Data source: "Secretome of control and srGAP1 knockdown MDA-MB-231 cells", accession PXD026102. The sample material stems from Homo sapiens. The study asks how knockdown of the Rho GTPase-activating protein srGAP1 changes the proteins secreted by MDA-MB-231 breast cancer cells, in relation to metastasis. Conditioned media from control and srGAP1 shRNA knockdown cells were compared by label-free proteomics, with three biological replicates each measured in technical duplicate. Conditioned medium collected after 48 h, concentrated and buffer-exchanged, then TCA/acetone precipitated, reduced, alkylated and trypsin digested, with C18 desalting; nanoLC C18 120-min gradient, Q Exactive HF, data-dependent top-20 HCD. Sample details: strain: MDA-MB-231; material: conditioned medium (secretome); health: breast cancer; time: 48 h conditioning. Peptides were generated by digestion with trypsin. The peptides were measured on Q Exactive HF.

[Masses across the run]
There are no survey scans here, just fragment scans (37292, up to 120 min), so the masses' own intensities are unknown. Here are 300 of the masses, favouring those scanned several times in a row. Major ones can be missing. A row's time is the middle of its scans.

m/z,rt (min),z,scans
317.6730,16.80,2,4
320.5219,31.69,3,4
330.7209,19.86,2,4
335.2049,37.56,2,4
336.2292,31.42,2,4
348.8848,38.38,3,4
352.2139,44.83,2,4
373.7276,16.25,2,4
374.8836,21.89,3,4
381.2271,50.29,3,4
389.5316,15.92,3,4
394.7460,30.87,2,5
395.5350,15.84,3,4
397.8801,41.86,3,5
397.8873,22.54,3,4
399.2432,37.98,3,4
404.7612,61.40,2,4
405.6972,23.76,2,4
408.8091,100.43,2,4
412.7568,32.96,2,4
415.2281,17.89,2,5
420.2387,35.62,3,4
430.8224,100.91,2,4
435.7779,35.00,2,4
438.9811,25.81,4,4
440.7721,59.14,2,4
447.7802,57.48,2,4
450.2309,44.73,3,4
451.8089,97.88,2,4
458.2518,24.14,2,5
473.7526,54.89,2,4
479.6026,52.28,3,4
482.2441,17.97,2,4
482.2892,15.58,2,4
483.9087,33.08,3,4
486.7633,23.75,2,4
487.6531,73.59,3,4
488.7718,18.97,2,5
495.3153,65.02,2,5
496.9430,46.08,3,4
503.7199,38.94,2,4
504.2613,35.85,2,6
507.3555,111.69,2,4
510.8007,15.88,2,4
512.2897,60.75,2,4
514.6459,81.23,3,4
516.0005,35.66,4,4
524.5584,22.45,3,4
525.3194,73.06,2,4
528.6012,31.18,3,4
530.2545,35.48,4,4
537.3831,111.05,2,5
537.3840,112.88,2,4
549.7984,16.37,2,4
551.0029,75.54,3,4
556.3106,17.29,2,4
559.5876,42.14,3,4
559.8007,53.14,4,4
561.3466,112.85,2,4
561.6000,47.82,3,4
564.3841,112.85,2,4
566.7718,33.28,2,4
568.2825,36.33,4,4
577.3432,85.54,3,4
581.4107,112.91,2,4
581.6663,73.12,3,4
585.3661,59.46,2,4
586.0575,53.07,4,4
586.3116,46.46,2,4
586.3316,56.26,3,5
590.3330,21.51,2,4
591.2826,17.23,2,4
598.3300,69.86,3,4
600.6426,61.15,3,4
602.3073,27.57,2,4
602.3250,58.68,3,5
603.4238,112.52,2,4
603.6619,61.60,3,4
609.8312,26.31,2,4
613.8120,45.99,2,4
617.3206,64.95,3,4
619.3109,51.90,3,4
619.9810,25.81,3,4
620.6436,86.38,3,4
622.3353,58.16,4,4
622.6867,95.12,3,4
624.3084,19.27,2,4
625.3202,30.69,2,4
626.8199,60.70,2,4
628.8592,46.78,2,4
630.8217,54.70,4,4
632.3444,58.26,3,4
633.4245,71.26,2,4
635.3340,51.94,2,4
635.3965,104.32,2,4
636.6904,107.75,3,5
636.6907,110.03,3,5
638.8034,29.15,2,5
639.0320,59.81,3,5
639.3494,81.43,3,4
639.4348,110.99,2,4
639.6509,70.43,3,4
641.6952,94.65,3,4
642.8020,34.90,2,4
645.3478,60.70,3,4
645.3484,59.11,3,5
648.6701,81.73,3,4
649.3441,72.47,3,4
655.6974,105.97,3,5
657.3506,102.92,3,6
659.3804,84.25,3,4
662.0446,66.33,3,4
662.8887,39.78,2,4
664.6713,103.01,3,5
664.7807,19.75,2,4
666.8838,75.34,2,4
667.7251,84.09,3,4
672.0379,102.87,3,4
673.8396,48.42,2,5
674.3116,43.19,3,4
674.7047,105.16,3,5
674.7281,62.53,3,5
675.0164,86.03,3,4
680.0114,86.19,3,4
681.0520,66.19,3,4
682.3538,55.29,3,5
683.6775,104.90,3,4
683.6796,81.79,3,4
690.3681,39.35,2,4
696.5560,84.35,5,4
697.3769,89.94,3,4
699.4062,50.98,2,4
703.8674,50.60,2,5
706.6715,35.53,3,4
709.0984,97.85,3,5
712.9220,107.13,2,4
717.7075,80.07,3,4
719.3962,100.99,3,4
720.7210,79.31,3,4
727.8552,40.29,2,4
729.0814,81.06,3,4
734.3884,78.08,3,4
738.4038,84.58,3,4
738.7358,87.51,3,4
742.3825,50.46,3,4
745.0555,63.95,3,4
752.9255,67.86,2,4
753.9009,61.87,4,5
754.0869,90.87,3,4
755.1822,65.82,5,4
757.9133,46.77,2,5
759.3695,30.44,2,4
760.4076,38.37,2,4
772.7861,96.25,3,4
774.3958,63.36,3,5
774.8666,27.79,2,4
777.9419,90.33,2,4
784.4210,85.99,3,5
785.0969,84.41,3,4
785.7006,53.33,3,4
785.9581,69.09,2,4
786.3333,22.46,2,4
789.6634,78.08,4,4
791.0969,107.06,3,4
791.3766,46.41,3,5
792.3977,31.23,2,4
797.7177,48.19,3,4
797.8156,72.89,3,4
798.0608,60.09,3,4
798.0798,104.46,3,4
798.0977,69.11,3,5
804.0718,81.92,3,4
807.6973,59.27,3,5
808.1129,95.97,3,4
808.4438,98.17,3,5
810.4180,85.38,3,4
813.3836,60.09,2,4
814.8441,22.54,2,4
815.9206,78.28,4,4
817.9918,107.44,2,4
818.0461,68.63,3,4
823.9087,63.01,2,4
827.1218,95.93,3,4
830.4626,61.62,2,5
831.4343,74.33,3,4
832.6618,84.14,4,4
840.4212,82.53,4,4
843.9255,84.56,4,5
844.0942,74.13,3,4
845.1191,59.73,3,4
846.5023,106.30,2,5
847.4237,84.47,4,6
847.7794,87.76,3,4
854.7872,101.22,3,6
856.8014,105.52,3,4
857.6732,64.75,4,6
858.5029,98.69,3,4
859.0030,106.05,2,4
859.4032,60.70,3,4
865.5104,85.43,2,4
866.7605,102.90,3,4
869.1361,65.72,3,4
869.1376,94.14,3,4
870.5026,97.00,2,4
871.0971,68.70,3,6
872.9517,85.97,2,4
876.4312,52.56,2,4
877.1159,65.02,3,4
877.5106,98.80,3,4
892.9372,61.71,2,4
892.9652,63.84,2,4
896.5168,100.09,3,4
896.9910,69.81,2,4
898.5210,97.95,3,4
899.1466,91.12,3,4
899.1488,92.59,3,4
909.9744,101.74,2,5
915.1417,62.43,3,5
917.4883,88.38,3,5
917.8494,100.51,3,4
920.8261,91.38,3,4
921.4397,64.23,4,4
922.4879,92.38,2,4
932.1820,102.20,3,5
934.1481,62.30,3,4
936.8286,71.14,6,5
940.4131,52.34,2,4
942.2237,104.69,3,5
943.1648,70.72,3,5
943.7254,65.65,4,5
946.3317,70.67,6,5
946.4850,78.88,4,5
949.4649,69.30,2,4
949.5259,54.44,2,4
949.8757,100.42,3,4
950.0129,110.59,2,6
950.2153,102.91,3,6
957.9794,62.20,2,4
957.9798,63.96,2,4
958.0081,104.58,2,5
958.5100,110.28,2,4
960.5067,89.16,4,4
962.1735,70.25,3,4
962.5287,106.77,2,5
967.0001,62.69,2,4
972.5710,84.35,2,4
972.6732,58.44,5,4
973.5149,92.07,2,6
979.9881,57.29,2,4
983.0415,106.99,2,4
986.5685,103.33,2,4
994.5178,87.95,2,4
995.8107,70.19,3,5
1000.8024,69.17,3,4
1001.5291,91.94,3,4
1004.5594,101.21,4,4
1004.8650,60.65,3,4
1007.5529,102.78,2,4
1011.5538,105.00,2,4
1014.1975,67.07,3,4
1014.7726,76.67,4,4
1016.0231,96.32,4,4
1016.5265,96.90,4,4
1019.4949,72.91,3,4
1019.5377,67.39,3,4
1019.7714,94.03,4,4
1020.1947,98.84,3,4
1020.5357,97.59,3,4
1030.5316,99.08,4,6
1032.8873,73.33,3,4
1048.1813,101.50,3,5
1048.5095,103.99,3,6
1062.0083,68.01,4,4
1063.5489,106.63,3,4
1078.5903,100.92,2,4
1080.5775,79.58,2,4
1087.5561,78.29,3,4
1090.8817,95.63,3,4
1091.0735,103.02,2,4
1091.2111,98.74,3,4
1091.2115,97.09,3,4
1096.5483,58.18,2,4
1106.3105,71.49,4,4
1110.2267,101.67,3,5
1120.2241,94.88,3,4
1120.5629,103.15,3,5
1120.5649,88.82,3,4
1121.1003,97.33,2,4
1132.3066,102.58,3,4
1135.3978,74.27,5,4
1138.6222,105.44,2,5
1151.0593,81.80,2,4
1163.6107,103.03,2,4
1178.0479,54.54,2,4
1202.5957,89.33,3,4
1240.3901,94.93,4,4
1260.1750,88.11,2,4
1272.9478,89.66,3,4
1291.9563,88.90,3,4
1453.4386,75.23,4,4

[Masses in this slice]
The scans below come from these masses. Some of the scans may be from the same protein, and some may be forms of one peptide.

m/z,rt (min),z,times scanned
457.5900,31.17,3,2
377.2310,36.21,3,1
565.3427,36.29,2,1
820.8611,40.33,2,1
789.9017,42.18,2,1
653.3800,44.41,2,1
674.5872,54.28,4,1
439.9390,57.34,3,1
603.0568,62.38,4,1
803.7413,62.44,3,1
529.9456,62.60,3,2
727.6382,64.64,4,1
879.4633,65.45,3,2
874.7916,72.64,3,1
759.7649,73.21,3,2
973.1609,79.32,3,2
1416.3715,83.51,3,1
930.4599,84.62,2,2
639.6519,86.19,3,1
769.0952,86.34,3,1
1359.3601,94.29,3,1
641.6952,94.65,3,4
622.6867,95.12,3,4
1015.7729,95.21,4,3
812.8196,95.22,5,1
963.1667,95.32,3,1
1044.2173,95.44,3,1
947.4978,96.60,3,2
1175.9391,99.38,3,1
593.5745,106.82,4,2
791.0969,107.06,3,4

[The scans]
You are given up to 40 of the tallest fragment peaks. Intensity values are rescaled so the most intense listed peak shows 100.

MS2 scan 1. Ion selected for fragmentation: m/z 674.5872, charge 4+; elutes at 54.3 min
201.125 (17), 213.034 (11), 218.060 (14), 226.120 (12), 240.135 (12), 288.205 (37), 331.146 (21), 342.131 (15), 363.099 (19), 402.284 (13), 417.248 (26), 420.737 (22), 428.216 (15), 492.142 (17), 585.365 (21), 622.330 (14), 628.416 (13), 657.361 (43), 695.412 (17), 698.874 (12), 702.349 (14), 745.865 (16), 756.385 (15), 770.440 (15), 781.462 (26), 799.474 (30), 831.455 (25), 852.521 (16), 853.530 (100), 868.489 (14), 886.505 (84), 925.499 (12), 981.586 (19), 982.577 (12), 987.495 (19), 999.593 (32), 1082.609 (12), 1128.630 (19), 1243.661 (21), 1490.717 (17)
Peak annotations: nothing assigned
Best hit: not identified

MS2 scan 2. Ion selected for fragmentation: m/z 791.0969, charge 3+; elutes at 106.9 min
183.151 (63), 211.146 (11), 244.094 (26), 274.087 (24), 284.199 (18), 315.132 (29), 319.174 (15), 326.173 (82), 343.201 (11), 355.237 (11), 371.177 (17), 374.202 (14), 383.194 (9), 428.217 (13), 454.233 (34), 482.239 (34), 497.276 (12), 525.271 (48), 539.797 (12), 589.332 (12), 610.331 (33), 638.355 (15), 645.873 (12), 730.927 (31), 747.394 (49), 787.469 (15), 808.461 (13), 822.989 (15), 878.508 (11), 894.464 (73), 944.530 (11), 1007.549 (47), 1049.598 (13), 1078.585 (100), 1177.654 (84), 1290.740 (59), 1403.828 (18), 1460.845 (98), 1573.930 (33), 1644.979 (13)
Peak annotations:
m/z 319.174: y3 +SGR
m/z 482.239: y4 +Y
m/z 610.331: y5 +K
m/z 747.394: y6 +H
m/z 374.202: y6^2
m/z 894.464: y7 +F
m/z 1007.549: y8 +I
m/z 1078.585: y9 +A
m/z 539.797: y9^2
m/z 1177.654: y10 +V
m/z 589.332: y10^2
m/z 1290.740: y11 +L
m/z 645.873: y11^2
m/z 1403.828: y12 +L
m/z 1460.845: y13 +G
m/z 730.927: y13^2
m/z 1573.930: y14 +I
m/z 787.469: y14^2
m/z 1644.979: y15 +A
m/z 822.989: y15^2
m/z 944.530: y17^2 +DQ
m/z 1049.598: y19^2 +PL
m/z 274.087: b2 +(+42.01)-AC(+57.02)
m/z 878.508: y16-NH3^2
m/z 183.151: int PL-CO
m/z 211.146: int PL
m/z 244.094: int DQ
m/z 284.199: int IGL
m/z 315.132: int DQA
m/z 326.173: int PLD
m/z 355.237: int AIGL
m/z 371.177: int C(+57.02)PL
m/z 428.217: int LDQA
m/z 454.233: int PLDQ
m/z 525.271: int PLDQA
m/z 638.355: int PLDQAI
Best hit: (+42.01)-AC(+57.02)PLDQAIGLLVAIFHKYSGR
Certainty: near certain, 99%
Could also be: -
Protein: Protein S100-A6 (S100A6, P06703)

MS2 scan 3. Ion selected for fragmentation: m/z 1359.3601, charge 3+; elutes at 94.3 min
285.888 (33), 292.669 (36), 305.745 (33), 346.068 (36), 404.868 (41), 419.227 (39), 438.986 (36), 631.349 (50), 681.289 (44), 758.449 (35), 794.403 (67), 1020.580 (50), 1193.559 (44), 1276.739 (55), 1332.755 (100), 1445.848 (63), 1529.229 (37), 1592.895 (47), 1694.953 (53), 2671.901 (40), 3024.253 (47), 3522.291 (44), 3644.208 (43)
Peak annotations:
m/z 631.349: y5
m/z 794.403: y6 +Y
m/z 1020.580: y8 +LI
m/z 1332.755: y12
m/z 1445.848: y13 +L
m/z 1592.895: y14 +F
Best hit: LM(+15.99)EDLDRNKDQEVNFQEYVTFLGALALIYNE(+57.02)ALK
Certainty: long shot, 35%
Could also be: -
Protein: Protein S100-A6 (S100A6, P06703), if the peptide is right

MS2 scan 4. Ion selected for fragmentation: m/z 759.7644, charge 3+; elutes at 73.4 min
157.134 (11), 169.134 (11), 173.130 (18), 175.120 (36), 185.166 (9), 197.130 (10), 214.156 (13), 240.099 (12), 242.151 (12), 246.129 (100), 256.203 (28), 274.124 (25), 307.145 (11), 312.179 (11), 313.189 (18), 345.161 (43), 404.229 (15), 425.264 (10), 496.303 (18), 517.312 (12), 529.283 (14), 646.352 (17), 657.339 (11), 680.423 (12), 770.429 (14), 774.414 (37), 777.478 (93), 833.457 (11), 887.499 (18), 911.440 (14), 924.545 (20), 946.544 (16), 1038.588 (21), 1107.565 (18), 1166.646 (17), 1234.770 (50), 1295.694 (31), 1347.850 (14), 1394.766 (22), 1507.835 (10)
Peak annotations:
m/z 175.120: y1 +R
m/z 312.179: y2 +H
m/z 425.264: y3 +I
m/z 496.303: y4 +A
m/z 680.423: y6 +AI
m/z 777.478: y7 +P
m/z 924.545: y8 +F
m/z 1038.588: y9 +N
m/z 1166.646: y10 +Q
m/z 1295.694: y11 +E
m/z 1394.766: y12 +V
m/z 1507.835: y13 +L
m/z 274.124: b2 +C(+57.02)I
m/z 345.161: b3 +A
m/z 529.283: b5 +LA
m/z 657.339: b6 +Q
m/z 770.429: b7 +L
m/z 246.129: a2
m/z 214.156: int QL-CO
m/z 242.151: int QL
m/z 313.189: int LAQ
Best hit: C(+57.02)IALAQLLVEQNFPAIAIHR
Certainty: near certain, 99%
Could also be: -
Protein: Spliceosome RNA helicase DDX39B (DDX39B, Q13838)

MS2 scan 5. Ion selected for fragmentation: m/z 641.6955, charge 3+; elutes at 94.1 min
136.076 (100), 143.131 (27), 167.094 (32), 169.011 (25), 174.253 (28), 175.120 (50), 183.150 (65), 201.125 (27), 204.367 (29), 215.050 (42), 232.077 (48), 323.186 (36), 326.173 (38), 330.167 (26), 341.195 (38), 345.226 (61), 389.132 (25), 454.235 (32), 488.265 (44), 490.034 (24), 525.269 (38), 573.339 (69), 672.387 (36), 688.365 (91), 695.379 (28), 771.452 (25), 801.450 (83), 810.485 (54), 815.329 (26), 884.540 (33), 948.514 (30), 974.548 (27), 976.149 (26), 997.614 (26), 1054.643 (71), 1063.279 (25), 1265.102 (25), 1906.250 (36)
Peak annotations:
m/z 341.195: y2 +H(+57.02)K
m/z 488.265: y3 +F
m/z 672.387: y5 +AI
m/z 771.452: y6 +V
m/z 884.540: y7 +L
m/z 997.614: y8 +L
m/z 1054.643: y9 +G
m/z 232.077: b2 +AC(+57.02)
m/z 323.186: y2-H2O
m/z 326.173: int PLD
m/z 454.235: int PLDQ
m/z 525.269: int PLDQA
Best hit: AC(+57.02)PLDQAIGLLVAIFH(+57.02)K
Certainty: likely, 70%
Could also be: -
Protein: Protein S100-A6 (S100A6, P06703), if the peptide is right

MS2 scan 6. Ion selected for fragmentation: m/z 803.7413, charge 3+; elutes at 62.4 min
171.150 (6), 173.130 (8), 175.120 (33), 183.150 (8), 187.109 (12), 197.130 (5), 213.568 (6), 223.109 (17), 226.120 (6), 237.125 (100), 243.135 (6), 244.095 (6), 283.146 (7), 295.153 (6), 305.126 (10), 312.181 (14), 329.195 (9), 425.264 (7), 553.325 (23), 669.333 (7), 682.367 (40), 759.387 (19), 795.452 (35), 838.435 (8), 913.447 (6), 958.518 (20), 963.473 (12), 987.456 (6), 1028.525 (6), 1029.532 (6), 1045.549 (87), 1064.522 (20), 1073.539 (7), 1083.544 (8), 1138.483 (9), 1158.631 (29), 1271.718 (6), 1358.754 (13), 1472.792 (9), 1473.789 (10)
Peak annotations:
m/z 175.120: y1 +R
m/z 312.181: y2 +H
m/z 425.264: y3 +I
m/z 553.325: y4 +Q
m/z 682.367: y5 +E
m/z 795.452: y6 +L
m/z 958.518: y7 +Y
m/z 1045.549: y8 +S
m/z 1158.631: y9 +I
m/z 1271.718: y10 +L
m/z 1358.754: y11 +S
m/z 1472.792: y12 +N
m/z 1138.483: b9
m/z 295.153: y2-NH3
m/z 1028.525: y8-NH3
m/z 1064.522: y17-NH3^2
m/z 237.125: a2
m/z 243.135: int LE
m/z 1029.532: y8-NH3 M+1
m/z 1473.789: y12 M+1
Best hit: TYWEDNKNSLISYLEQIHR
Certainty: near certain, 99%
Could also be: -
Protein: Carboxypeptidase E (CPE, P16870)

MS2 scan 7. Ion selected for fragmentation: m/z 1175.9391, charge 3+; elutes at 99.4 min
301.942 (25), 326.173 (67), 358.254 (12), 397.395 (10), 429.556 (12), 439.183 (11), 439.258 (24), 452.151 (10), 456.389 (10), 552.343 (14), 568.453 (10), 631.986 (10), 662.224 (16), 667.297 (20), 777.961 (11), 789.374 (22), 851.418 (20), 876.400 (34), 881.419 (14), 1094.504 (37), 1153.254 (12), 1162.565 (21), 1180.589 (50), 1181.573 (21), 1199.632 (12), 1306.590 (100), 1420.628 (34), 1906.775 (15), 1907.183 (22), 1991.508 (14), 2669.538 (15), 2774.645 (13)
Peak annotations:
m/z 789.374: y7
m/z 876.400: y8 +S
m/z 1094.504: y10 +AF
m/z 1306.590: y12 +PD
m/z 1420.628: y13 +N
m/z 881.419: b8
m/z 1180.589: b11 +DAL
m/z 1162.565: b11-H2O
m/z 326.173: int PLD
m/z 439.183: int PPED
m/z 439.258: int LPLD
m/z 552.343: int PLDLL
m/z 667.297: int PPEDLD
Best hit: LSEPPEDLDALPLDLLLFLNPDAFSGPQAC(+57.02)TR at M+1
Certainty: toss-up, 60%
Could also be: -
Protein: Mesothelin (MSLN, Q13421), if the peptide is right

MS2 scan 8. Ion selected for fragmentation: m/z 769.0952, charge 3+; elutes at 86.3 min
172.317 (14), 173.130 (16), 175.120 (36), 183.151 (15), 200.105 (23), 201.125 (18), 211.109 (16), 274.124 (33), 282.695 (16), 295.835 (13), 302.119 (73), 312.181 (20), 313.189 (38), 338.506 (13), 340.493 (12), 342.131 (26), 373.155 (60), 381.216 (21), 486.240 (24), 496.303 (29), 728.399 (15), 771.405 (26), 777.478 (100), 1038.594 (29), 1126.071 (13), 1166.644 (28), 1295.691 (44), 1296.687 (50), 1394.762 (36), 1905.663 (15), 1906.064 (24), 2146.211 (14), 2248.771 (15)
Compared with scan 4, the neutral mass is about 27.99 Da heavier. Shared peaks include that scan's y1, y2, y4, y7, y9, y10, y11 and y12. Moved by the same mass: that scan's b2 to 302.119, b3 to 373.155.
Peak annotations:
m/z 175.120: y1 +R
m/z 312.181: y2 +H
m/z 496.303: y4 +AI
m/z 777.478: y7 +PAI
m/z 1038.594: y9 +NF
m/z 1166.644: y10 +Q
m/z 1295.691: y11 +E
m/z 1394.762: y12 +V
m/z 302.119: b2 +(+27.99)-C(+57.02)I
m/z 373.155: b3 +A
m/z 486.240: b4 +L
m/z 274.124: a2
m/z 200.105: int AQ
m/z 313.189: int LAQ
m/z 1296.687: y11 M+1
Best hit: (+27.99)-C(+57.02)IALAQLLVEQNFPAIAIHR
Certainty: likely, 80%
Could also be: -
Protein: Spliceosome RNA helicase DDX39B (DDX39B, Q13838), if the peptide is right

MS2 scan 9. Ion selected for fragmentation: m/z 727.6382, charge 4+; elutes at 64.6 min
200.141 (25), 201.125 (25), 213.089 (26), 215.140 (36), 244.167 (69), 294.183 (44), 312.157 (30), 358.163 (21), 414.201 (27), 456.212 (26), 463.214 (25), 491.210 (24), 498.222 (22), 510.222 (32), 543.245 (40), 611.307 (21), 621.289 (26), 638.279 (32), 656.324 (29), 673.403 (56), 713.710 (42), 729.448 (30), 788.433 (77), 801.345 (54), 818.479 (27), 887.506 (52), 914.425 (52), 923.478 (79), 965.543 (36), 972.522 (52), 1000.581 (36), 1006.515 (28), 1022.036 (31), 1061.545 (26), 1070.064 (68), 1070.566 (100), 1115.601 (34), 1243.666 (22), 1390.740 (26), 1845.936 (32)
Peak annotations:
m/z 673.403: y6
m/z 788.433: y7 +D
m/z 887.506: y8 +V
m/z 1000.581: y9 +L
m/z 1115.601: y10 +D
m/z 1243.666: y11 +Q
m/z 1390.740: y12 +F
m/z 1845.936: y16
m/z 923.478: y16^2
m/z 1070.064: y19^2 +PPV
m/z 713.710: y19^3
m/z 358.163: b3 +IED
m/z 543.245: b5 +AN
m/z 656.324: b6 +L
m/z 1061.545: y19-NH3^2
m/z 215.140: a2
m/z 213.089: int PD
m/z 294.183: int PPV
m/z 312.157: int VPD
m/z 414.201: int DANL
m/z 456.212: int PDDK
m/z 621.289: int PPVPDD
m/z 1070.566: y19^2 M+1
Best hit: IEDANLIPPVPDDKFQDLVDAVRAEK
Certainty: very likely, 90%
Could also be: -
Protein: Thrombospondin-1 (THBS1, P07996)

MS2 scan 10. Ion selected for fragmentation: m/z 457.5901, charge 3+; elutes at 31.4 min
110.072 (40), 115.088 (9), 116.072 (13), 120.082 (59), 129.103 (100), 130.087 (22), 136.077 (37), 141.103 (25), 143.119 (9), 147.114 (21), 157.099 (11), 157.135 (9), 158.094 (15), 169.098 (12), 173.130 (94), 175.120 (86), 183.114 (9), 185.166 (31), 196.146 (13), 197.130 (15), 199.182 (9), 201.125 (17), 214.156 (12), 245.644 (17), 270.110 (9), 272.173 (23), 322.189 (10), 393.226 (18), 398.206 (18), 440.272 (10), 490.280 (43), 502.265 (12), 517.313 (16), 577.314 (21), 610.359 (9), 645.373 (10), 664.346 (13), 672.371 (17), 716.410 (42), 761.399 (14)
Peak annotations:
m/z 175.120: y1 +R
m/z 322.189: y2 +F
m/z 393.226: y3 +A
m/z 490.280: y4 +P
m/z 245.644: y4^2
m/z 577.314: y5 +S
m/z 664.346: y6 +S
m/z 761.399: y7 +P
m/z 610.359: b6
m/z 158.094: y1-NH3
m/z 185.166: a2
m/z 270.110: int GPD
m/z 398.206: int KGPD
m/z 120.082: F immonium
Best hit: LVKGPDPSSPAFR
Certainty: near certain, 99%
Could also be: -
Protein: Thrombospondin-1 (THBS1, P07996)

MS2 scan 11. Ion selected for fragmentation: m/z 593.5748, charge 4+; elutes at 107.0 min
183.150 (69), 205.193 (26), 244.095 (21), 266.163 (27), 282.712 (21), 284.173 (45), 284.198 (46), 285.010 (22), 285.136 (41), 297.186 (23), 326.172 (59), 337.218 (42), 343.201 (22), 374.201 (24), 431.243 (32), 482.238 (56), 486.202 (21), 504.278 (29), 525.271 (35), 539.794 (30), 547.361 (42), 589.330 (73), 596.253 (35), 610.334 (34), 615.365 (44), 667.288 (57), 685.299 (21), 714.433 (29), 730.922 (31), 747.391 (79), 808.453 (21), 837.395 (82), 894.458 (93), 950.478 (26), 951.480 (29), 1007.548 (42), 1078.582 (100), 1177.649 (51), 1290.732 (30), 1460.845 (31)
Same neutral mass as scan 2, in a different charge state and at about the same time. Recurring here: scan 2's y8, y9, y9^2, y10, y10^2, y11, y13 and y13^2.
Peak annotations:
m/z 482.238: y4
m/z 610.334: y5 +K
m/z 747.391: y6 +H
m/z 374.201: y6^2
m/z 894.458: y7 +F
m/z 1007.548: y8 +I
m/z 504.278: y8^2
m/z 1078.582: y9 +A
m/z 539.794: y9^2
m/z 1177.649: y10 +V
m/z 589.330: y10^2
m/z 1290.732: y11 +L
m/z 1460.845: y13 +GL
m/z 730.922: y13^2
m/z 244.095: int DQ
m/z 266.163: int HK
m/z 284.198: int IGL
m/z 285.136: int FH
m/z 326.172: int PLD
m/z 486.202: int C(+57.02)PLD
m/z 525.271: int PLDQA
Best hit: (+42.01)-AC(+57.02)PLDQAIGLLVAIFHKYSGR
Certainty: very likely, 90%
Could also be: -
Protein: Protein S100-A6 (S100A6, P06703)

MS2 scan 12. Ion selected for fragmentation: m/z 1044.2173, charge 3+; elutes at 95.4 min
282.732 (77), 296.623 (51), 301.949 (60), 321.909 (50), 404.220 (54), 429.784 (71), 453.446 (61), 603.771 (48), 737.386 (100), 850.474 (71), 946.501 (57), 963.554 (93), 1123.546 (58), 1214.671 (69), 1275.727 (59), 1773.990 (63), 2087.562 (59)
Peak annotations:
m/z 737.386: y6
m/z 850.474: y7 +I
m/z 963.554: y8 +L
m/z 1275.727: y12
Best hit: NKDQEVNFQEYVTFLGALALIYNEALK
Certainty: toss-up, 60%
Could also be: -
Protein: Protein S100-A6 (S100A6, P06703), if the peptide is right

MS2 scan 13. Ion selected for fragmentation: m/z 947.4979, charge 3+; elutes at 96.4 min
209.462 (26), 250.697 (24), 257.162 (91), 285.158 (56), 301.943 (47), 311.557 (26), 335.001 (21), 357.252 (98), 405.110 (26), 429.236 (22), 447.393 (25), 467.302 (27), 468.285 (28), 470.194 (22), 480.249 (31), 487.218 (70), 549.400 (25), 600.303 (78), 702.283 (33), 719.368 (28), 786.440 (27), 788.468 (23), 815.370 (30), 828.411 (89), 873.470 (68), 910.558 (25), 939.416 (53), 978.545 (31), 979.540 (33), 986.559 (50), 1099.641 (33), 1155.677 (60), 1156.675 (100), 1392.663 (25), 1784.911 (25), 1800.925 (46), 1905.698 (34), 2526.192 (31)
Peak annotations:
m/z 357.252: y3 +PLK
m/z 786.440: y7
m/z 873.470: y8 +S
m/z 986.559: y9 +L
m/z 1099.641: y10 +L
m/z 1800.925: y16
m/z 285.158: b2 +(+57.02)-NL
m/z 487.218: b4 +SD
m/z 600.303: b5 +L
m/z 828.411: b7 +ID
m/z 467.302: y4-H2O
m/z 468.285: y4-NH3
m/z 470.194: b4-NH3
m/z 257.162: a2
m/z 405.110: int C(+57.02)ED
m/z 429.236: int LSDL
m/z 702.283: int PSLC(+57.02)ED
Best hit: (+57.02)-NLSDLIDLVPSLC(+57.02)EDLLSSVDQPLK
Certainty: toss-up, 40%
Could also be: -
Protein: F-actin-capping protein subunit beta (CAPZB, P47756), if the peptide is right

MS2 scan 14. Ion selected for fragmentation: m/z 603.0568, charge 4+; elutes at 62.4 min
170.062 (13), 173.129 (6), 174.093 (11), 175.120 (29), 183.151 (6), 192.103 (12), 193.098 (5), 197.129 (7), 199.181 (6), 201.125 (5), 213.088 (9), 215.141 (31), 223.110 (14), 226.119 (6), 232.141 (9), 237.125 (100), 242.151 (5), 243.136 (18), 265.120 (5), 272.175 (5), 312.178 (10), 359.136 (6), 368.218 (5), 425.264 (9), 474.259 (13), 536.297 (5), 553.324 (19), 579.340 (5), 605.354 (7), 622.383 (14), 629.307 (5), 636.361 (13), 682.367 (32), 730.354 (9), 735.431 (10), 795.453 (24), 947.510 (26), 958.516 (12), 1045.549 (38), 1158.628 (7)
The same neutral mass as scan 6, at another charge and at about the same time. Shared peaks include scan 6's y2, y3, y4, y5, y6, y7, y8 and y9.
Peak annotations:
m/z 175.120: y1 +R
m/z 312.178: y2 +H
m/z 425.264: y3 +I
m/z 553.324: y4 +Q
m/z 682.367: y5 +E
m/z 795.453: y6 +L
m/z 958.516: y7 +Y
m/z 1045.549: y8 +S
m/z 1158.628: y9 +I
m/z 636.361: y10^2 +L
m/z 265.120: b2 +TY
m/z 536.297: y4-NH3
m/z 237.125: a2
m/z 173.129: int SL-CO
m/z 201.125: int SL
m/z 215.141: int LE-CO
m/z 242.151: int QI
m/z 243.136: int LE
Best hit: TYWEDNKNSLISYLEQIHR
Certainty: near certain, 99%
Could also be: -
Protein: Carboxypeptidase E (CPE, P16870)

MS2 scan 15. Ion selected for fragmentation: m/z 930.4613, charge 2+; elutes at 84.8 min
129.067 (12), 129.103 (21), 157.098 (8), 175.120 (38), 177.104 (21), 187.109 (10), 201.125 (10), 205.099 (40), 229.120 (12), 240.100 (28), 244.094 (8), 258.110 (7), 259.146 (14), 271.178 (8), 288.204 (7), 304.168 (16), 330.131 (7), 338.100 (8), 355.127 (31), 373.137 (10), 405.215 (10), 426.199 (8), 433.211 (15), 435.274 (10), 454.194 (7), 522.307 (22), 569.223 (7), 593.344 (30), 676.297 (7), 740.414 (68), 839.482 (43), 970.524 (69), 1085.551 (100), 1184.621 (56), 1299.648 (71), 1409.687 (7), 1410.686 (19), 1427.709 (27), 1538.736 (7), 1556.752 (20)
Peak annotations:
m/z 175.120: y1 +R
m/z 288.204: y2 +I
m/z 435.274: y3 +F
m/z 522.307: y4 +S
m/z 593.344: y5 +A
m/z 740.414: y6 +F
m/z 839.482: y7 +V
m/z 970.524: y8 +M
m/z 1085.551: y9 +D
m/z 1184.621: y10 +V
m/z 1299.648: y11 +D
m/z 1427.709: y12 +Q
m/z 1556.752: y13 +E
m/z 205.099: b2 +FG
m/z 304.168: b3 +V
m/z 433.211: b4 +E
m/z 676.297: b6 +QD
m/z 271.178: y2-NH3
m/z 1409.687: y12-H2O
m/z 1410.686: y12-NH3
m/z 1538.736: y13-H2O
m/z 177.104: a2
m/z 405.215: a4
m/z 129.103: int GV-CO
m/z 157.098: int GV
m/z 201.125: int VE-CO
m/z 229.120: int VE
m/z 240.100: int EQ-H2O
m/z 244.094: int QD
m/z 258.110: int EQ
m/z 330.131: int DVD
m/z 355.127: int EQD-H2O
m/z 373.137: int EQD
Best hit: FGVEQDVDMVFASFIR
Certainty: near certain, 99%
Could also be: -
Protein: Pyruvate kinase PKM (PKM, P14618)

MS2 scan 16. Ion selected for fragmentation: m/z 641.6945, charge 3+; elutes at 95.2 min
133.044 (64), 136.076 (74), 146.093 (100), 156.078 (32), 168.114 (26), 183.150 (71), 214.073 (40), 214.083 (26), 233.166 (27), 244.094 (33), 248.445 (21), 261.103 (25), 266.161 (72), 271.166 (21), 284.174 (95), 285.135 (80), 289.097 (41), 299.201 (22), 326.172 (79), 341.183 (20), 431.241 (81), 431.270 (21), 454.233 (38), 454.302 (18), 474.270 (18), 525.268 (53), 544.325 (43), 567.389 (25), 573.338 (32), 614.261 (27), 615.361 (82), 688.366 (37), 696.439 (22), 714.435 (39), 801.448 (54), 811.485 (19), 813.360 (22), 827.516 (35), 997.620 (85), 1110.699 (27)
Peak annotations:
m/z 284.174: y2 +HK
m/z 431.241: y3 +F
m/z 544.325: y4 +I
m/z 615.361: y5 +A
m/z 714.435: y6 +V
m/z 827.516: y7 +L
m/z 997.620: y9 +GL
m/z 1110.699: y10 +I
m/z 289.097: b2 +(+57.02)-AC(+57.02)
m/z 614.261: b5 +PLD
m/z 813.360: b7 +QA
m/z 266.161: y2-H2O
m/z 261.103: a2
m/z 326.172: int PLD
m/z 454.233: int PLDQ
m/z 525.268: int PLDQA
m/z 133.044: C(cam) immonium
Best hit: (+57.02)-AC(+57.02)PLDQAIGLLVAIFHK
Certainty: very likely, 90%
Could also be: -
Protein: Protein S100-A6 (S100A6, P06703)

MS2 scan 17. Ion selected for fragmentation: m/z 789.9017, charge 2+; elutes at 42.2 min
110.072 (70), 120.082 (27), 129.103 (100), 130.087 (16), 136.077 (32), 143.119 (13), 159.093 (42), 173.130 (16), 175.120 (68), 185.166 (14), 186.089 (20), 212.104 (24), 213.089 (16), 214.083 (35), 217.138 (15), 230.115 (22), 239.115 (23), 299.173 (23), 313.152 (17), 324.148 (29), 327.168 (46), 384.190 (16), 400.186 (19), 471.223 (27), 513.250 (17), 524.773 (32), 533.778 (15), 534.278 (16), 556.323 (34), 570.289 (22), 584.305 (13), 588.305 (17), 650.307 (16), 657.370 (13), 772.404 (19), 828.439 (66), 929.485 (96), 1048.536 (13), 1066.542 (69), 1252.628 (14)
Peak annotations:
m/z 175.120: y1 +R
m/z 556.323: y5
m/z 657.370: y6 +T
m/z 828.439: y8 +GN
m/z 929.485: y9 +T
m/z 1066.542: y10 +H
m/z 533.778: y10^2
m/z 1252.628: y11 +W
m/z 214.083: b2 +(+27.99)-NA
m/z 327.168: b3 +L
m/z 513.250: b4 +W
m/z 650.307: b5 +H
m/z 1048.536: y10-H2O
m/z 524.773: y10-H2O^2
m/z 186.089: a2
m/z 299.173: a3
m/z 239.115: int HT
m/z 313.152: int NTP
m/z 324.148: int WH
m/z 384.190: int TPGQ
m/z 110.072: H immonium
m/z 159.093: W immonium
m/z 534.278: y10^2 M+1
Best hit: (+27.99)-NALWHTGNTPGQVR
Certainty: very likely, 90%
Could also be: -
Protein: Thrombospondin-1 (THBS1, P07996) (or a close relative)

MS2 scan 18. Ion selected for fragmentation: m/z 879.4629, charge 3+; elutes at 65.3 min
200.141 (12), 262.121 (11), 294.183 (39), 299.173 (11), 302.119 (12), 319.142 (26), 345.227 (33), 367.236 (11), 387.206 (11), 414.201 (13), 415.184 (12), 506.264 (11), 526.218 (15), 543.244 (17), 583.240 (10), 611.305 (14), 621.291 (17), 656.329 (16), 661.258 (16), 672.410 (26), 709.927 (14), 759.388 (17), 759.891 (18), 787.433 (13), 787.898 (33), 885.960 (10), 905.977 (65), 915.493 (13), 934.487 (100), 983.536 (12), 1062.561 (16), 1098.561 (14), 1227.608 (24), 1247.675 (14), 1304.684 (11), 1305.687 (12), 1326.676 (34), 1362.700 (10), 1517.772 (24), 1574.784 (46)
Peak annotations: nothing assigned
Best hit: not identified

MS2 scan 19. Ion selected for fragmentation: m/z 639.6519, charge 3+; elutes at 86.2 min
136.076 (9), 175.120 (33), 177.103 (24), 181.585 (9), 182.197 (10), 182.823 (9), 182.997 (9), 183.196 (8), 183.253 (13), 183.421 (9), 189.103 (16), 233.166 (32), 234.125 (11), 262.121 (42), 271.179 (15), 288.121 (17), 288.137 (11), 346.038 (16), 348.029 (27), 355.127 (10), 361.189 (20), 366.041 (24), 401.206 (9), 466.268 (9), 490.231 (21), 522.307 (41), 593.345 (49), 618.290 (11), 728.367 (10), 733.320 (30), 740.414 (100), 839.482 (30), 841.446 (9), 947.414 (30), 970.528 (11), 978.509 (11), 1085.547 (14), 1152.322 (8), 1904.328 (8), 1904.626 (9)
Compared with scan 15, this peptide measures about 57.03 Da heavier. Shared peaks include scan 15's y1, y4, y5, y6, y7, y8 and y9. Shifted by that mass: that scan's b2 to 262.121, b3 to 361.189, b4 to 490.231, b6 to 733.320.
Peak annotations:
m/z 175.120: y1 +R
m/z 522.307: y4 +SFI
m/z 593.345: y5 +A
m/z 740.414: y6 +F
m/z 839.482: y7 +V
m/z 970.528: y8 +M
m/z 1085.547: y9 +D
m/z 262.121: b2 +(+57.02)-FG
m/z 361.189: b3 +V
m/z 490.231: b4 +E
m/z 618.290: b5 +Q
m/z 733.320: b6 +D
m/z 947.414: b8 +VD
m/z 271.179: y2-NH3
m/z 177.103: a1
m/z 234.125: a2
Best hit: (+57.02)-FGVEQDVDMVFASFIR
Certainty: likely, 75%
Could also be: -
Protein: Pyruvate kinase PKM (PKM, P14618), if the peptide is right

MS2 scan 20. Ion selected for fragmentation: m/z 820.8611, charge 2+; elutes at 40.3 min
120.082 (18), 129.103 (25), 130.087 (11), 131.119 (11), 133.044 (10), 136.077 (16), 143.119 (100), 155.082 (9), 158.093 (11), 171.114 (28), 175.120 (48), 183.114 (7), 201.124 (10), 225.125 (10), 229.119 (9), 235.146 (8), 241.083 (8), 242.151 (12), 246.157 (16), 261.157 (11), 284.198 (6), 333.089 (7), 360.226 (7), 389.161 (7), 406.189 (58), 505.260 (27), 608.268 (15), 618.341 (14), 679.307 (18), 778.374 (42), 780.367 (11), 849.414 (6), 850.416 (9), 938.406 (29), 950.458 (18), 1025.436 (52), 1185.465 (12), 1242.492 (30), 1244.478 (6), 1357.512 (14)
Peak annotations:
m/z 175.120: y1 +R
m/z 246.157: y2 +A
m/z 406.189: y3 +C(+57.02)
m/z 505.260: y4 +V
m/z 618.341: y5 +L
m/z 778.374: y6 +C(+57.02)
m/z 938.406: y7 +C(+57.02)
m/z 1025.436: y8 +S
m/z 1185.465: y9 +C(+57.02)
m/z 1242.492: y10 +G
m/z 1357.512: y11 +D
m/z 171.114: b2 +AV
m/z 284.198: b3 +L
m/z 158.093: y1-NH3
m/z 389.161: y3-NH3
m/z 143.119: a2
m/z 201.124: int LD-CO
m/z 229.119: int LD
m/z 333.089: int DGC(+57.02)
m/z 133.044: C(cam) immonium
Best hit: AVLDGC(+57.02)SC(+57.02)C(+57.02)LVC(+57.02)AR
Certainty: near certain, 99%
Could also be: -
Protein: CCN family member 3 (CCN3, P48745)

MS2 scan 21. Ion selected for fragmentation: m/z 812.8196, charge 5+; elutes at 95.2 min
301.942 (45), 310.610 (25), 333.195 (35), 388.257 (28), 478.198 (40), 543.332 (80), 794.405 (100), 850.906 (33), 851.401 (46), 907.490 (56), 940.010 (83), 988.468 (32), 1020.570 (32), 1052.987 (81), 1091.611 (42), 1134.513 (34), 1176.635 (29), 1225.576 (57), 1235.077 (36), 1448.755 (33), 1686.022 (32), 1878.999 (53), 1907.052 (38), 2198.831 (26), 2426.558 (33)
Peak annotations:
m/z 388.257: y3 +ALK(+57.02)
m/z 794.405: y6 +YNE
m/z 907.490: y7 +I
m/z 1020.570: y8 +L
m/z 1091.611: y9 +A
m/z 850.906: b14^2
m/z 988.468: b16^2 +FQ
m/z 1052.987: b17^2 +E
m/z 1134.513: b18^2 +Y
m/z 1225.576: b20-H2O^2
m/z 851.401: b14^2 M+1
Best hit: LMEDLDRNKDQEVNFQEYVTFLGALALIYNEALK(+57.02)
Certainty: long shot, 15%
Could also be: LMEDLDRNKDQEVNFQEYVTFLGALALIYNE(+57.02)ALK [long shot, 15%]
Too few site-determining ions to place the modification firmly.
Protein: Protein S100-A6 (S100A6, P06703), if the peptide is right

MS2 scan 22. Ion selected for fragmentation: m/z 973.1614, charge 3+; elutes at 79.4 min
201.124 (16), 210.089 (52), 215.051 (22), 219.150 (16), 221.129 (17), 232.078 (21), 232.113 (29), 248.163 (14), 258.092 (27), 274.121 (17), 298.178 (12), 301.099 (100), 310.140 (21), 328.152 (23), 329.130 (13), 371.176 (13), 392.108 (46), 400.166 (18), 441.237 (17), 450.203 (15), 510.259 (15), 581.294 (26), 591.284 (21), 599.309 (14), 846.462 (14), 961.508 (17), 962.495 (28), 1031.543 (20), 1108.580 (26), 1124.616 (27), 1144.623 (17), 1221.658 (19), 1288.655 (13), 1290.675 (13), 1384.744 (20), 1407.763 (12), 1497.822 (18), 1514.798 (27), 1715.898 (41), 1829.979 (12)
Peak annotations:
m/z 1108.580: y9
m/z 1221.658: y10 +L
m/z 1384.744: y11 +Y
m/z 1497.822: y12 +L
m/z 1715.898: y14 +SM
m/z 232.078: b2 +AC(+57.02)
m/z 392.108: b3 +C(+57.02)
m/z 298.178: int VPT
m/z 310.140: int PTE-H2O
m/z 328.152: int PTE
m/z 441.237: int PTEL
m/z 599.309: int PTELSA
Best hit: AC(+57.02)C(+57.02)VPTELSAISMLYLDEYDKVVLK
Certainty: very likely, 90%
Could also be: -
Protein: Bone morphogenetic protein 4 (BMP4, P12644)

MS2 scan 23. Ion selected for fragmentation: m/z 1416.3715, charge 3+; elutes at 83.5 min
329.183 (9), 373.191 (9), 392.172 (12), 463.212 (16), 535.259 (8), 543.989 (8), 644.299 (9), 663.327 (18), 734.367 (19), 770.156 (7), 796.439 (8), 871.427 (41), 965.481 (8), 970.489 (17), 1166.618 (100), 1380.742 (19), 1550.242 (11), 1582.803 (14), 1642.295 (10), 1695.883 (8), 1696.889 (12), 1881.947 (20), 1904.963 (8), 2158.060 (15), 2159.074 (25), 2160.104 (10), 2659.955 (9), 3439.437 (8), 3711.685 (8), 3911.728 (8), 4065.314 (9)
Peak annotations:
m/z 392.172: y3 +GC(+57.02)R
m/z 463.212: y4 +A
m/z 663.327: y6 +SI
m/z 734.367: y7 +A
m/z 871.427: y8 +H
m/z 970.489: y9 +V
m/z 1166.618: y11 +PV
m/z 1380.742: y13 +TI
m/z 1582.803: y15 +SD
m/z 1695.883: y16 +L
m/z 1881.947: y18 +GE
m/z 2158.060: y20 +FE
m/z 329.183: b3 +LTN
m/z 965.481: b8
m/z 373.191: int C(+57.02)LV
m/z 1696.889: y16 M+1
m/z 2159.074: y20 M+1
Best hit: LTNTYC(+57.02)LVAIGGSENFYSVFEGELSDTIPVVHASIAGC(+57.02)R
Certainty: very likely, 90%
Could also be: -
Protein: Eukaryotic translation initiation factor 6 (EIF6, P56537)

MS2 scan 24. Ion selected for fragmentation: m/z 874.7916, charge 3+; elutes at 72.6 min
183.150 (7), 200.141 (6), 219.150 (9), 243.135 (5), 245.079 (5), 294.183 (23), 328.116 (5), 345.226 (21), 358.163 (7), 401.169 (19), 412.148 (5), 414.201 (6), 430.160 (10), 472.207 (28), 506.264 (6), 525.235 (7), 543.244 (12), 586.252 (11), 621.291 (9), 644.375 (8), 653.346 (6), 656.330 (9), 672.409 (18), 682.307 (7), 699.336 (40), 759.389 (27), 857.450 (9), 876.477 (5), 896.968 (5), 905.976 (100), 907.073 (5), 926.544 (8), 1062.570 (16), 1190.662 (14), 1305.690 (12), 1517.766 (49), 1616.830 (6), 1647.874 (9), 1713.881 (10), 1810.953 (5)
Peak annotations:
m/z 345.226: y3 +AVR
m/z 672.409: y6 +LVD
m/z 1062.570: y9 +FQD
m/z 1190.662: y10 +K
m/z 1305.690: y11 +D
m/z 653.346: y11^2
m/z 1517.766: y13 +PD
m/z 759.389: y13^2
m/z 1616.830: y14 +V
m/z 1713.881: y15 +P
m/z 857.450: y15^2
m/z 1810.953: y16 +P
m/z 905.976: y16^2
m/z 401.169: b3 +(+43.01)-IED
m/z 472.207: b4 +A
m/z 586.252: b5 +N
m/z 699.336: b6 +L
m/z 896.968: y16-H2O^2
m/z 682.307: b6-NH3
m/z 245.079: int ED
m/z 294.183: int PPV
m/z 328.116: int PDD
m/z 414.201: int DANL
m/z 430.160: int EDAN
m/z 506.264: int PPVPD
m/z 621.291: int PPVPDD
Best hit: (+43.01)-IEDANLIPPVPDDKFQDLVDAVR
Certainty: likely, 75%
Could also be: -
Protein: Thrombospondin-1 (THBS1, P07996), if the peptide is right

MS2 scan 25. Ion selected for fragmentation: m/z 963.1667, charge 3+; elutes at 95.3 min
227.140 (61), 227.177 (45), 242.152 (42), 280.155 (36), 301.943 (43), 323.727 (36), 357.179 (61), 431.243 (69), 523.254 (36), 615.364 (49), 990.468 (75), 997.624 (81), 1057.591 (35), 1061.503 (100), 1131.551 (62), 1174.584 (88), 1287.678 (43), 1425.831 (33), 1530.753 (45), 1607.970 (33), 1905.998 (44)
Peak annotations:
m/z 1131.551: y9
m/z 990.468: b9
m/z 1061.503: b10 +A
m/z 1174.584: b11 +L
m/z 1287.678: b12 +I
m/z 1530.753: b14 +QD
m/z 357.179: int IQD
Best hit: (-17.03)-QNIQSHLGEALIQDLINYC(+57.02)LSYIAK
Certainty: very likely, 90%
Could also be: -
Protein: Phosphomannomutase 2 (PMM2, O15305)

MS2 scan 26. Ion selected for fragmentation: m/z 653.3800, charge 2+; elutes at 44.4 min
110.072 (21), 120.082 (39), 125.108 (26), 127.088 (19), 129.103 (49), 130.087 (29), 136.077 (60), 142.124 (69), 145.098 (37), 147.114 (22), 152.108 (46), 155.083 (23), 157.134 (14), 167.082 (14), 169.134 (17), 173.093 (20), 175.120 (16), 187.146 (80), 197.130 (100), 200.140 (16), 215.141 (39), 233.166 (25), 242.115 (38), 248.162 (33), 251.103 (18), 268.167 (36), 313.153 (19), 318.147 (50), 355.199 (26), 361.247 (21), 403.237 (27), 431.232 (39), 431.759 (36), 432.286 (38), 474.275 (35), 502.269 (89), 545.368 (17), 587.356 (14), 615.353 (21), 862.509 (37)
Peak annotations:
m/z 147.114: y1 +K
m/z 248.162: y2 +T
m/z 361.247: y3 +I
m/z 432.286: y4 +A
m/z 545.368: y5 +L
m/z 862.509: y8 +PGY
m/z 431.759: y8^2
m/z 215.141: b2 +LT
m/z 129.103: y1-H2O
m/z 130.087: y1-NH3
m/z 197.130: b2-H2O
m/z 268.167: b3-H2O
m/z 355.199: b4-H2O
m/z 187.146: a2
m/z 127.088: int PG-CO
m/z 145.098: int TA-CO
m/z 155.083: int PG
m/z 173.093: int TA
m/z 313.153: int SAPG
m/z 318.147: int PGY
m/z 431.232: int PGYL
m/z 502.269: int PGYLA
m/z 615.353: int PGYLAI
m/z 136.077: Y immonium
Best hit: LTASAPGYLAITK
Certainty: near certain, 99%
Could also be: -
Protein: Carboxypeptidase E (CPE, P16870)

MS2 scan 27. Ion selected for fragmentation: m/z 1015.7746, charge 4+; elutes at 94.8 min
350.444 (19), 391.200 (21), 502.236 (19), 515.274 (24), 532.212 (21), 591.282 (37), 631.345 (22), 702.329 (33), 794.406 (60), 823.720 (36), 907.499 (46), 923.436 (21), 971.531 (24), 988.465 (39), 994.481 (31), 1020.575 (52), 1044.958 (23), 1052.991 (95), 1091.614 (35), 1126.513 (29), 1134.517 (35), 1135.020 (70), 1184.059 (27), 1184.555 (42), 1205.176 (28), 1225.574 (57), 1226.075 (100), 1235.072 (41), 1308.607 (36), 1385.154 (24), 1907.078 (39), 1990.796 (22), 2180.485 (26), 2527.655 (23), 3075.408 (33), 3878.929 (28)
Peak annotations:
m/z 631.345: y5
m/z 794.406: y6 +Y
m/z 907.499: y7 +I
m/z 1020.575: y8 +L
m/z 1091.614: y9 +A
m/z 988.465: b16^2
m/z 1052.991: b17^2 +E
m/z 702.329: b17^3
m/z 1134.517: b18^2 +Y
m/z 1184.059: b19^2 +V
m/z 1225.574: b20-H2O^2
m/z 1226.075: b20-NH3^2
m/z 391.200: int IYN
m/z 1135.020: b18^2 M+1
m/z 1184.555: b19^2 M+1
Best hit: LMEDLDRNKDQEVNFQEYVTFLGALALIYNE(+57.02)ALK
Certainty: long shot, 35%
Could also be: -
Protein: Protein S100-A6 (S100A6, P06703), if the peptide is right

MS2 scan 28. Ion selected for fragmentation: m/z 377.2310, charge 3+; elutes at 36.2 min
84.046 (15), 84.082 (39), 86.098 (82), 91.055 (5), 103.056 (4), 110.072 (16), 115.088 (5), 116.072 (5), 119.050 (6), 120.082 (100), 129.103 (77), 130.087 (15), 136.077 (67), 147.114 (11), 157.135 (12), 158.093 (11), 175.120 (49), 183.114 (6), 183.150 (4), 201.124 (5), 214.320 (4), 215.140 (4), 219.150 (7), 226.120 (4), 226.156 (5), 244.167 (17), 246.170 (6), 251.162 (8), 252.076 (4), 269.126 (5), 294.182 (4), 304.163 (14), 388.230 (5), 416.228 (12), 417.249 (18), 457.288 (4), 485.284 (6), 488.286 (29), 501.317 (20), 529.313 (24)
Peak annotations:
m/z 175.120: y1 +R
m/z 304.163: y2 +E
m/z 417.249: y3 +L
m/z 488.286: y4 +A
m/z 158.093: b3^2 +TRG
m/z 416.228: b4 +T
m/z 529.313: b5 +L
m/z 388.230: a4
m/z 501.317: a5
m/z 84.046: E-H2O immonium
m/z 86.098: L/I immonium
Best hit: TRGTLLALER
Certainty: near certain, 99%
Could also be: -
Protein: Thrombospondin-1 (THBS1, P07996)

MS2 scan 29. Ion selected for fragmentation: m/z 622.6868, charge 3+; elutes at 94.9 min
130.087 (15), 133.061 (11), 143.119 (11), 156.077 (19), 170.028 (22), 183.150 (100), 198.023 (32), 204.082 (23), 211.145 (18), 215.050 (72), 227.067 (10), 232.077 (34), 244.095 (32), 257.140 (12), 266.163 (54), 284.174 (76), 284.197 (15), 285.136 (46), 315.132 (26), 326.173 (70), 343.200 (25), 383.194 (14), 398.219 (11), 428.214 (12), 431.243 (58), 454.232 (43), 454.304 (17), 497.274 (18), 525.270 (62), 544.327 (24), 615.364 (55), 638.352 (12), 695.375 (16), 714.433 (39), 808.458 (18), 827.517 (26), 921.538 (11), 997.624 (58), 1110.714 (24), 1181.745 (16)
Against scan 16, this peptide measures about 57.02 Da lighter. Shared peaks include scan 16's y2, y3, y4, y5, y6, y7, y9 and y10. Shifted by that mass: scan 16's b2 to 232.077.
Peak annotations:
m/z 284.174: y2 +HK
m/z 431.243: y3 +F
m/z 544.327: y4 +I
m/z 615.364: y5 +A
m/z 714.433: y6 +V
m/z 827.517: y7 +L
m/z 997.624: y9 +GL
m/z 1110.714: y10 +I
m/z 1181.745: y11 +A
m/z 232.077: b2 +AC(+57.02)
m/z 130.087: y1-NH3
m/z 266.163: y2-H2O
m/z 204.082: a2
m/z 284.197: int IGL
m/z 315.132: int DQA
m/z 326.173: int PLD
m/z 398.219: int IFH
m/z 428.214: int LDQA
m/z 454.232: int PLDQ
m/z 525.270: int PLDQA
m/z 638.352: int PLDQAI
Best hit: AC(+57.02)PLDQAIGLLVAIFHK
Certainty: near certain, 99%
Could also be: -
Protein: Protein S100-A6 (S100A6, P06703)

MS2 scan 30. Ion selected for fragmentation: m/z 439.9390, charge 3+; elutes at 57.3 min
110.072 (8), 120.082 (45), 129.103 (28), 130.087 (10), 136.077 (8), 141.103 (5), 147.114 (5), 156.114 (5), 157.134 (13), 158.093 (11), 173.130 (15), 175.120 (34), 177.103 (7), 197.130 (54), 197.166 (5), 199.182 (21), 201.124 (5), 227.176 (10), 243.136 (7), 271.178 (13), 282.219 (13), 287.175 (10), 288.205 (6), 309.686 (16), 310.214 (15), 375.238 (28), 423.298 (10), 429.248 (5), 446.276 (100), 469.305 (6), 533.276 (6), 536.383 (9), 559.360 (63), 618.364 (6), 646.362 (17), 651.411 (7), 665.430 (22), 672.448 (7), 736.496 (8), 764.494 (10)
Peak annotations:
m/z 175.120: y1 +R
m/z 288.205: y2 +L
m/z 375.238: y3 +S
m/z 446.276: y4 +A
m/z 559.360: y5 +L
m/z 672.448: y6 +L
m/z 533.276: b5
m/z 646.362: b6 +L
m/z 158.093: y1-NH3
m/z 271.178: y2-NH3
m/z 429.248: y4-NH3
m/z 618.364: a6
m/z 173.130: int SL-CO
m/z 199.182: int LL-CO
m/z 201.124: int SL
m/z 227.176: int LL
m/z 120.082: F immonium
Best hit: AEKGFLLLASLR
Certainty: near certain, 99%
Could also be: -
Protein: Thrombospondin-1 (THBS1, P07996)

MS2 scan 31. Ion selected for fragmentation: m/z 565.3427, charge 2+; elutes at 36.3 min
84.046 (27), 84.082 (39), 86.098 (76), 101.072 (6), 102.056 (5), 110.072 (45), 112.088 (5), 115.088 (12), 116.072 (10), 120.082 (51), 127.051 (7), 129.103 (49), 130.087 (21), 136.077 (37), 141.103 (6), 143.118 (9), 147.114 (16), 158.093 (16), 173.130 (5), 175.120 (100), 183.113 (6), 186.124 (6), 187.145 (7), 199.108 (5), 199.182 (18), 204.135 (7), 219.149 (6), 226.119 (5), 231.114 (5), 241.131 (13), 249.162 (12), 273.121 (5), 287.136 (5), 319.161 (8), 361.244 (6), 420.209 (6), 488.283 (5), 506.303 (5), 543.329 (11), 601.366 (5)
Peak annotations:
m/z 175.120: y1 +R
m/z 488.283: y4 +ALE
m/z 601.366: y5 +L
m/z 158.093: y1-NH3
m/z 287.136: y2-NH3
m/z 506.303: y9-NH3^2
m/z 241.131: b2-NH3
m/z 84.046: E-H2O immonium
m/z 86.098: L/I immonium
m/z 102.056: E immonium
m/z 112.088: R-NH3 immonium
Best hit: TRGTLLALER
Certainty: very likely, 90%
Could also be: -
Protein: Thrombospondin-1 (THBS1, P07996)

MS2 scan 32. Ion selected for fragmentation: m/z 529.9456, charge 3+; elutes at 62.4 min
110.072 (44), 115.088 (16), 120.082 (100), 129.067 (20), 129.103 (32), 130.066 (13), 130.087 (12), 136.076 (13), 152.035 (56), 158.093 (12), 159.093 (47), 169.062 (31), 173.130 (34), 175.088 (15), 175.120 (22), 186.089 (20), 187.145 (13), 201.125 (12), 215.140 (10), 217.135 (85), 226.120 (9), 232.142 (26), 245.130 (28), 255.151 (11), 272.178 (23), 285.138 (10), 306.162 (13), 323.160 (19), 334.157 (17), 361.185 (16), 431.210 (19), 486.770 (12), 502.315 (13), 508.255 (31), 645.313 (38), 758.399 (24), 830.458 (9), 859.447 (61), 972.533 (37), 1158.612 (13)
Peak annotations:
m/z 175.120: y1 +R
m/z 232.142: y2 +G
m/z 361.185: y3 +E
m/z 508.255: y4 +F
m/z 645.313: y5 +H
m/z 323.160: y5^2
m/z 758.399: y6 +L
m/z 859.447: y7 +T
m/z 972.533: y8 +L
m/z 486.770: y8^2
m/z 1158.612: y9 +W
m/z 186.089: b2 +GQ
m/z 169.062: b2-NH3
m/z 158.093: a2
m/z 187.145: int LT-CO
m/z 215.140: int LT
m/z 217.135: int PF-CO
m/z 226.120: int QP
m/z 245.130: int PF
m/z 285.138: int HF
m/z 306.162: int FW-CO
m/z 334.157: int FW
m/z 431.210: int PFW
m/z 110.072: H immonium
m/z 120.082: F immonium
m/z 159.093: W immonium
Best hit: GQPFWLTLHFEGR
Certainty: near certain, 99%
Could also be: -
Protein: Protein-glutamine gamma-glutamyltransferase 2 (TGM2, P21980)

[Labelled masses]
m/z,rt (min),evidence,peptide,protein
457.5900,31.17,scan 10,LVKGPDPSSPAFR,THBS1
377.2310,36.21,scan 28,TRGTLLALER,THBS1
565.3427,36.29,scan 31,TRGTLLALER,THBS1
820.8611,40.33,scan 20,AVLDGC(+57.02)SC(+57.02)C(+57.02)LVC(+57.02)AR,CCN3
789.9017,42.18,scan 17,(+27.99)-NALWHTGNTPGQVR,THBS1 (or a close relative)
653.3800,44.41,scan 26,LTASAPGYLAITK,CPE
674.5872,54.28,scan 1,unlabelled,-
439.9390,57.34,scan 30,AEKGFLLLASLR,THBS1
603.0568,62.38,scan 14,TYWEDNKNSLISYLEQIHR,CPE
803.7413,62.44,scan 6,TYWEDNKNSLISYLEQIHR,CPE
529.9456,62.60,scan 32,GQPFWLTLHFEGR,TGM2
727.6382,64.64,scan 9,IEDANLIPPVPDDKFQDLVDAVRAEK,THBS1
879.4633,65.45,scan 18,unlabelled,-
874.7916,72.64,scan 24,(+43.01)-IEDANLIPPVPDDKFQDLVDAVR (uncertain),"THBS1, if the peptide is right"
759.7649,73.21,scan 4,C(+57.02)IALAQLLVEQNFPAIAIHR,DDX39B
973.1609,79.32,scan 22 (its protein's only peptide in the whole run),AC(+57.02)C(+57.02)VPTELSAISMLYLDEYDKVVLK,BMP4 (rests on one peptide)
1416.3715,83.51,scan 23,LTNTYC(+57.02)LVAIGGSENFYSVFEGELSDTIPVVHASIAGC(+57.02)R,EIF6
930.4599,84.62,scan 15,FGVEQDVDMVFASFIR,PKM
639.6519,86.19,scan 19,(+57.02)-FGVEQDVDMVFASFIR (uncertain),"PKM, if the peptide is right"
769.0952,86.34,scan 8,(+27.99)-C(+57.02)IALAQLLVEQNFPAIAIHR (uncertain),"DDX39B, if the peptide is right"
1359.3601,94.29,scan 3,LM(+15.99)EDLDRNKDQEVNFQEYVTFLGALALIYNE(+57.02)ALK (only a guess),"S100A6, if the peptide is right"
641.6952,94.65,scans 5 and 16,(+57.02)-AC(+57.02)PLDQAIGLLVAIFHK,S100A6
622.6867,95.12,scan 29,AC(+57.02)PLDQAIGLLVAIFHK,S100A6
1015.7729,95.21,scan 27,LMEDLDRNKDQEVNFQEYVTFLGALALIYNE(+57.02)ALK (only a guess),"S100A6, if the peptide is right"
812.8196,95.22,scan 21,LMEDLDRNKDQEVNFQEYVTFLGALALIYNEALK(+57.02) (only a guess),"S100A6, if the peptide is right"
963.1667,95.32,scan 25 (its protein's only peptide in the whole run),(-17.03)-QNIQSHLGEALIQDLINYC(+57.02)LSYIAK,PMM2 (rests on one peptide)
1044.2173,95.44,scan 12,NKDQEVNFQEYVTFLGALALIYNEALK (uncertain),"S100A6, if the peptide is right"
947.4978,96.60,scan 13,(+57.02)-NLSDLIDLVPSLC(+57.02)EDLLSSVDQPLK (only a guess),"CAPZB, if the peptide is right"
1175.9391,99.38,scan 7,LSEPPEDLDALPLDLLLFLNPDAFSGPQAC(+57.02)TR at M+1 (uncertain),"MSLN, if the peptide is right"
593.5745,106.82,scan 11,(+42.01)-AC(+57.02)PLDQAIGLLVAIFHKYSGR,S100A6
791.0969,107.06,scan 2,(+42.01)-AC(+57.02)PLDQAIGLLVAIFHKYSGR,S100A6

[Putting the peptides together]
- Scans 2, 11, 16 and 29: 2 peptides of Protein S100-A6 (S100A6, P06703). These scans cover residues 2-22 of its 90 residues. Scans 3, 5, 12, 21 and 27 may belong here too.
- Scans 6, 14 and 26: 2 peptides of Carboxypeptidase E (CPE, P16870). These scans cover residues 356-374 and 421-433 of its 476 residues.
- Scans 9, 10, 17, 28, 30 and 31: 5 peptides of Thrombospondin-1 (THBS1, P07996). These scans cover residues 48-95, 100-109 and 1078-1091 of its 1170 residues. 1 of the peptides could also come from a close relative. Scan 24 may belong here too.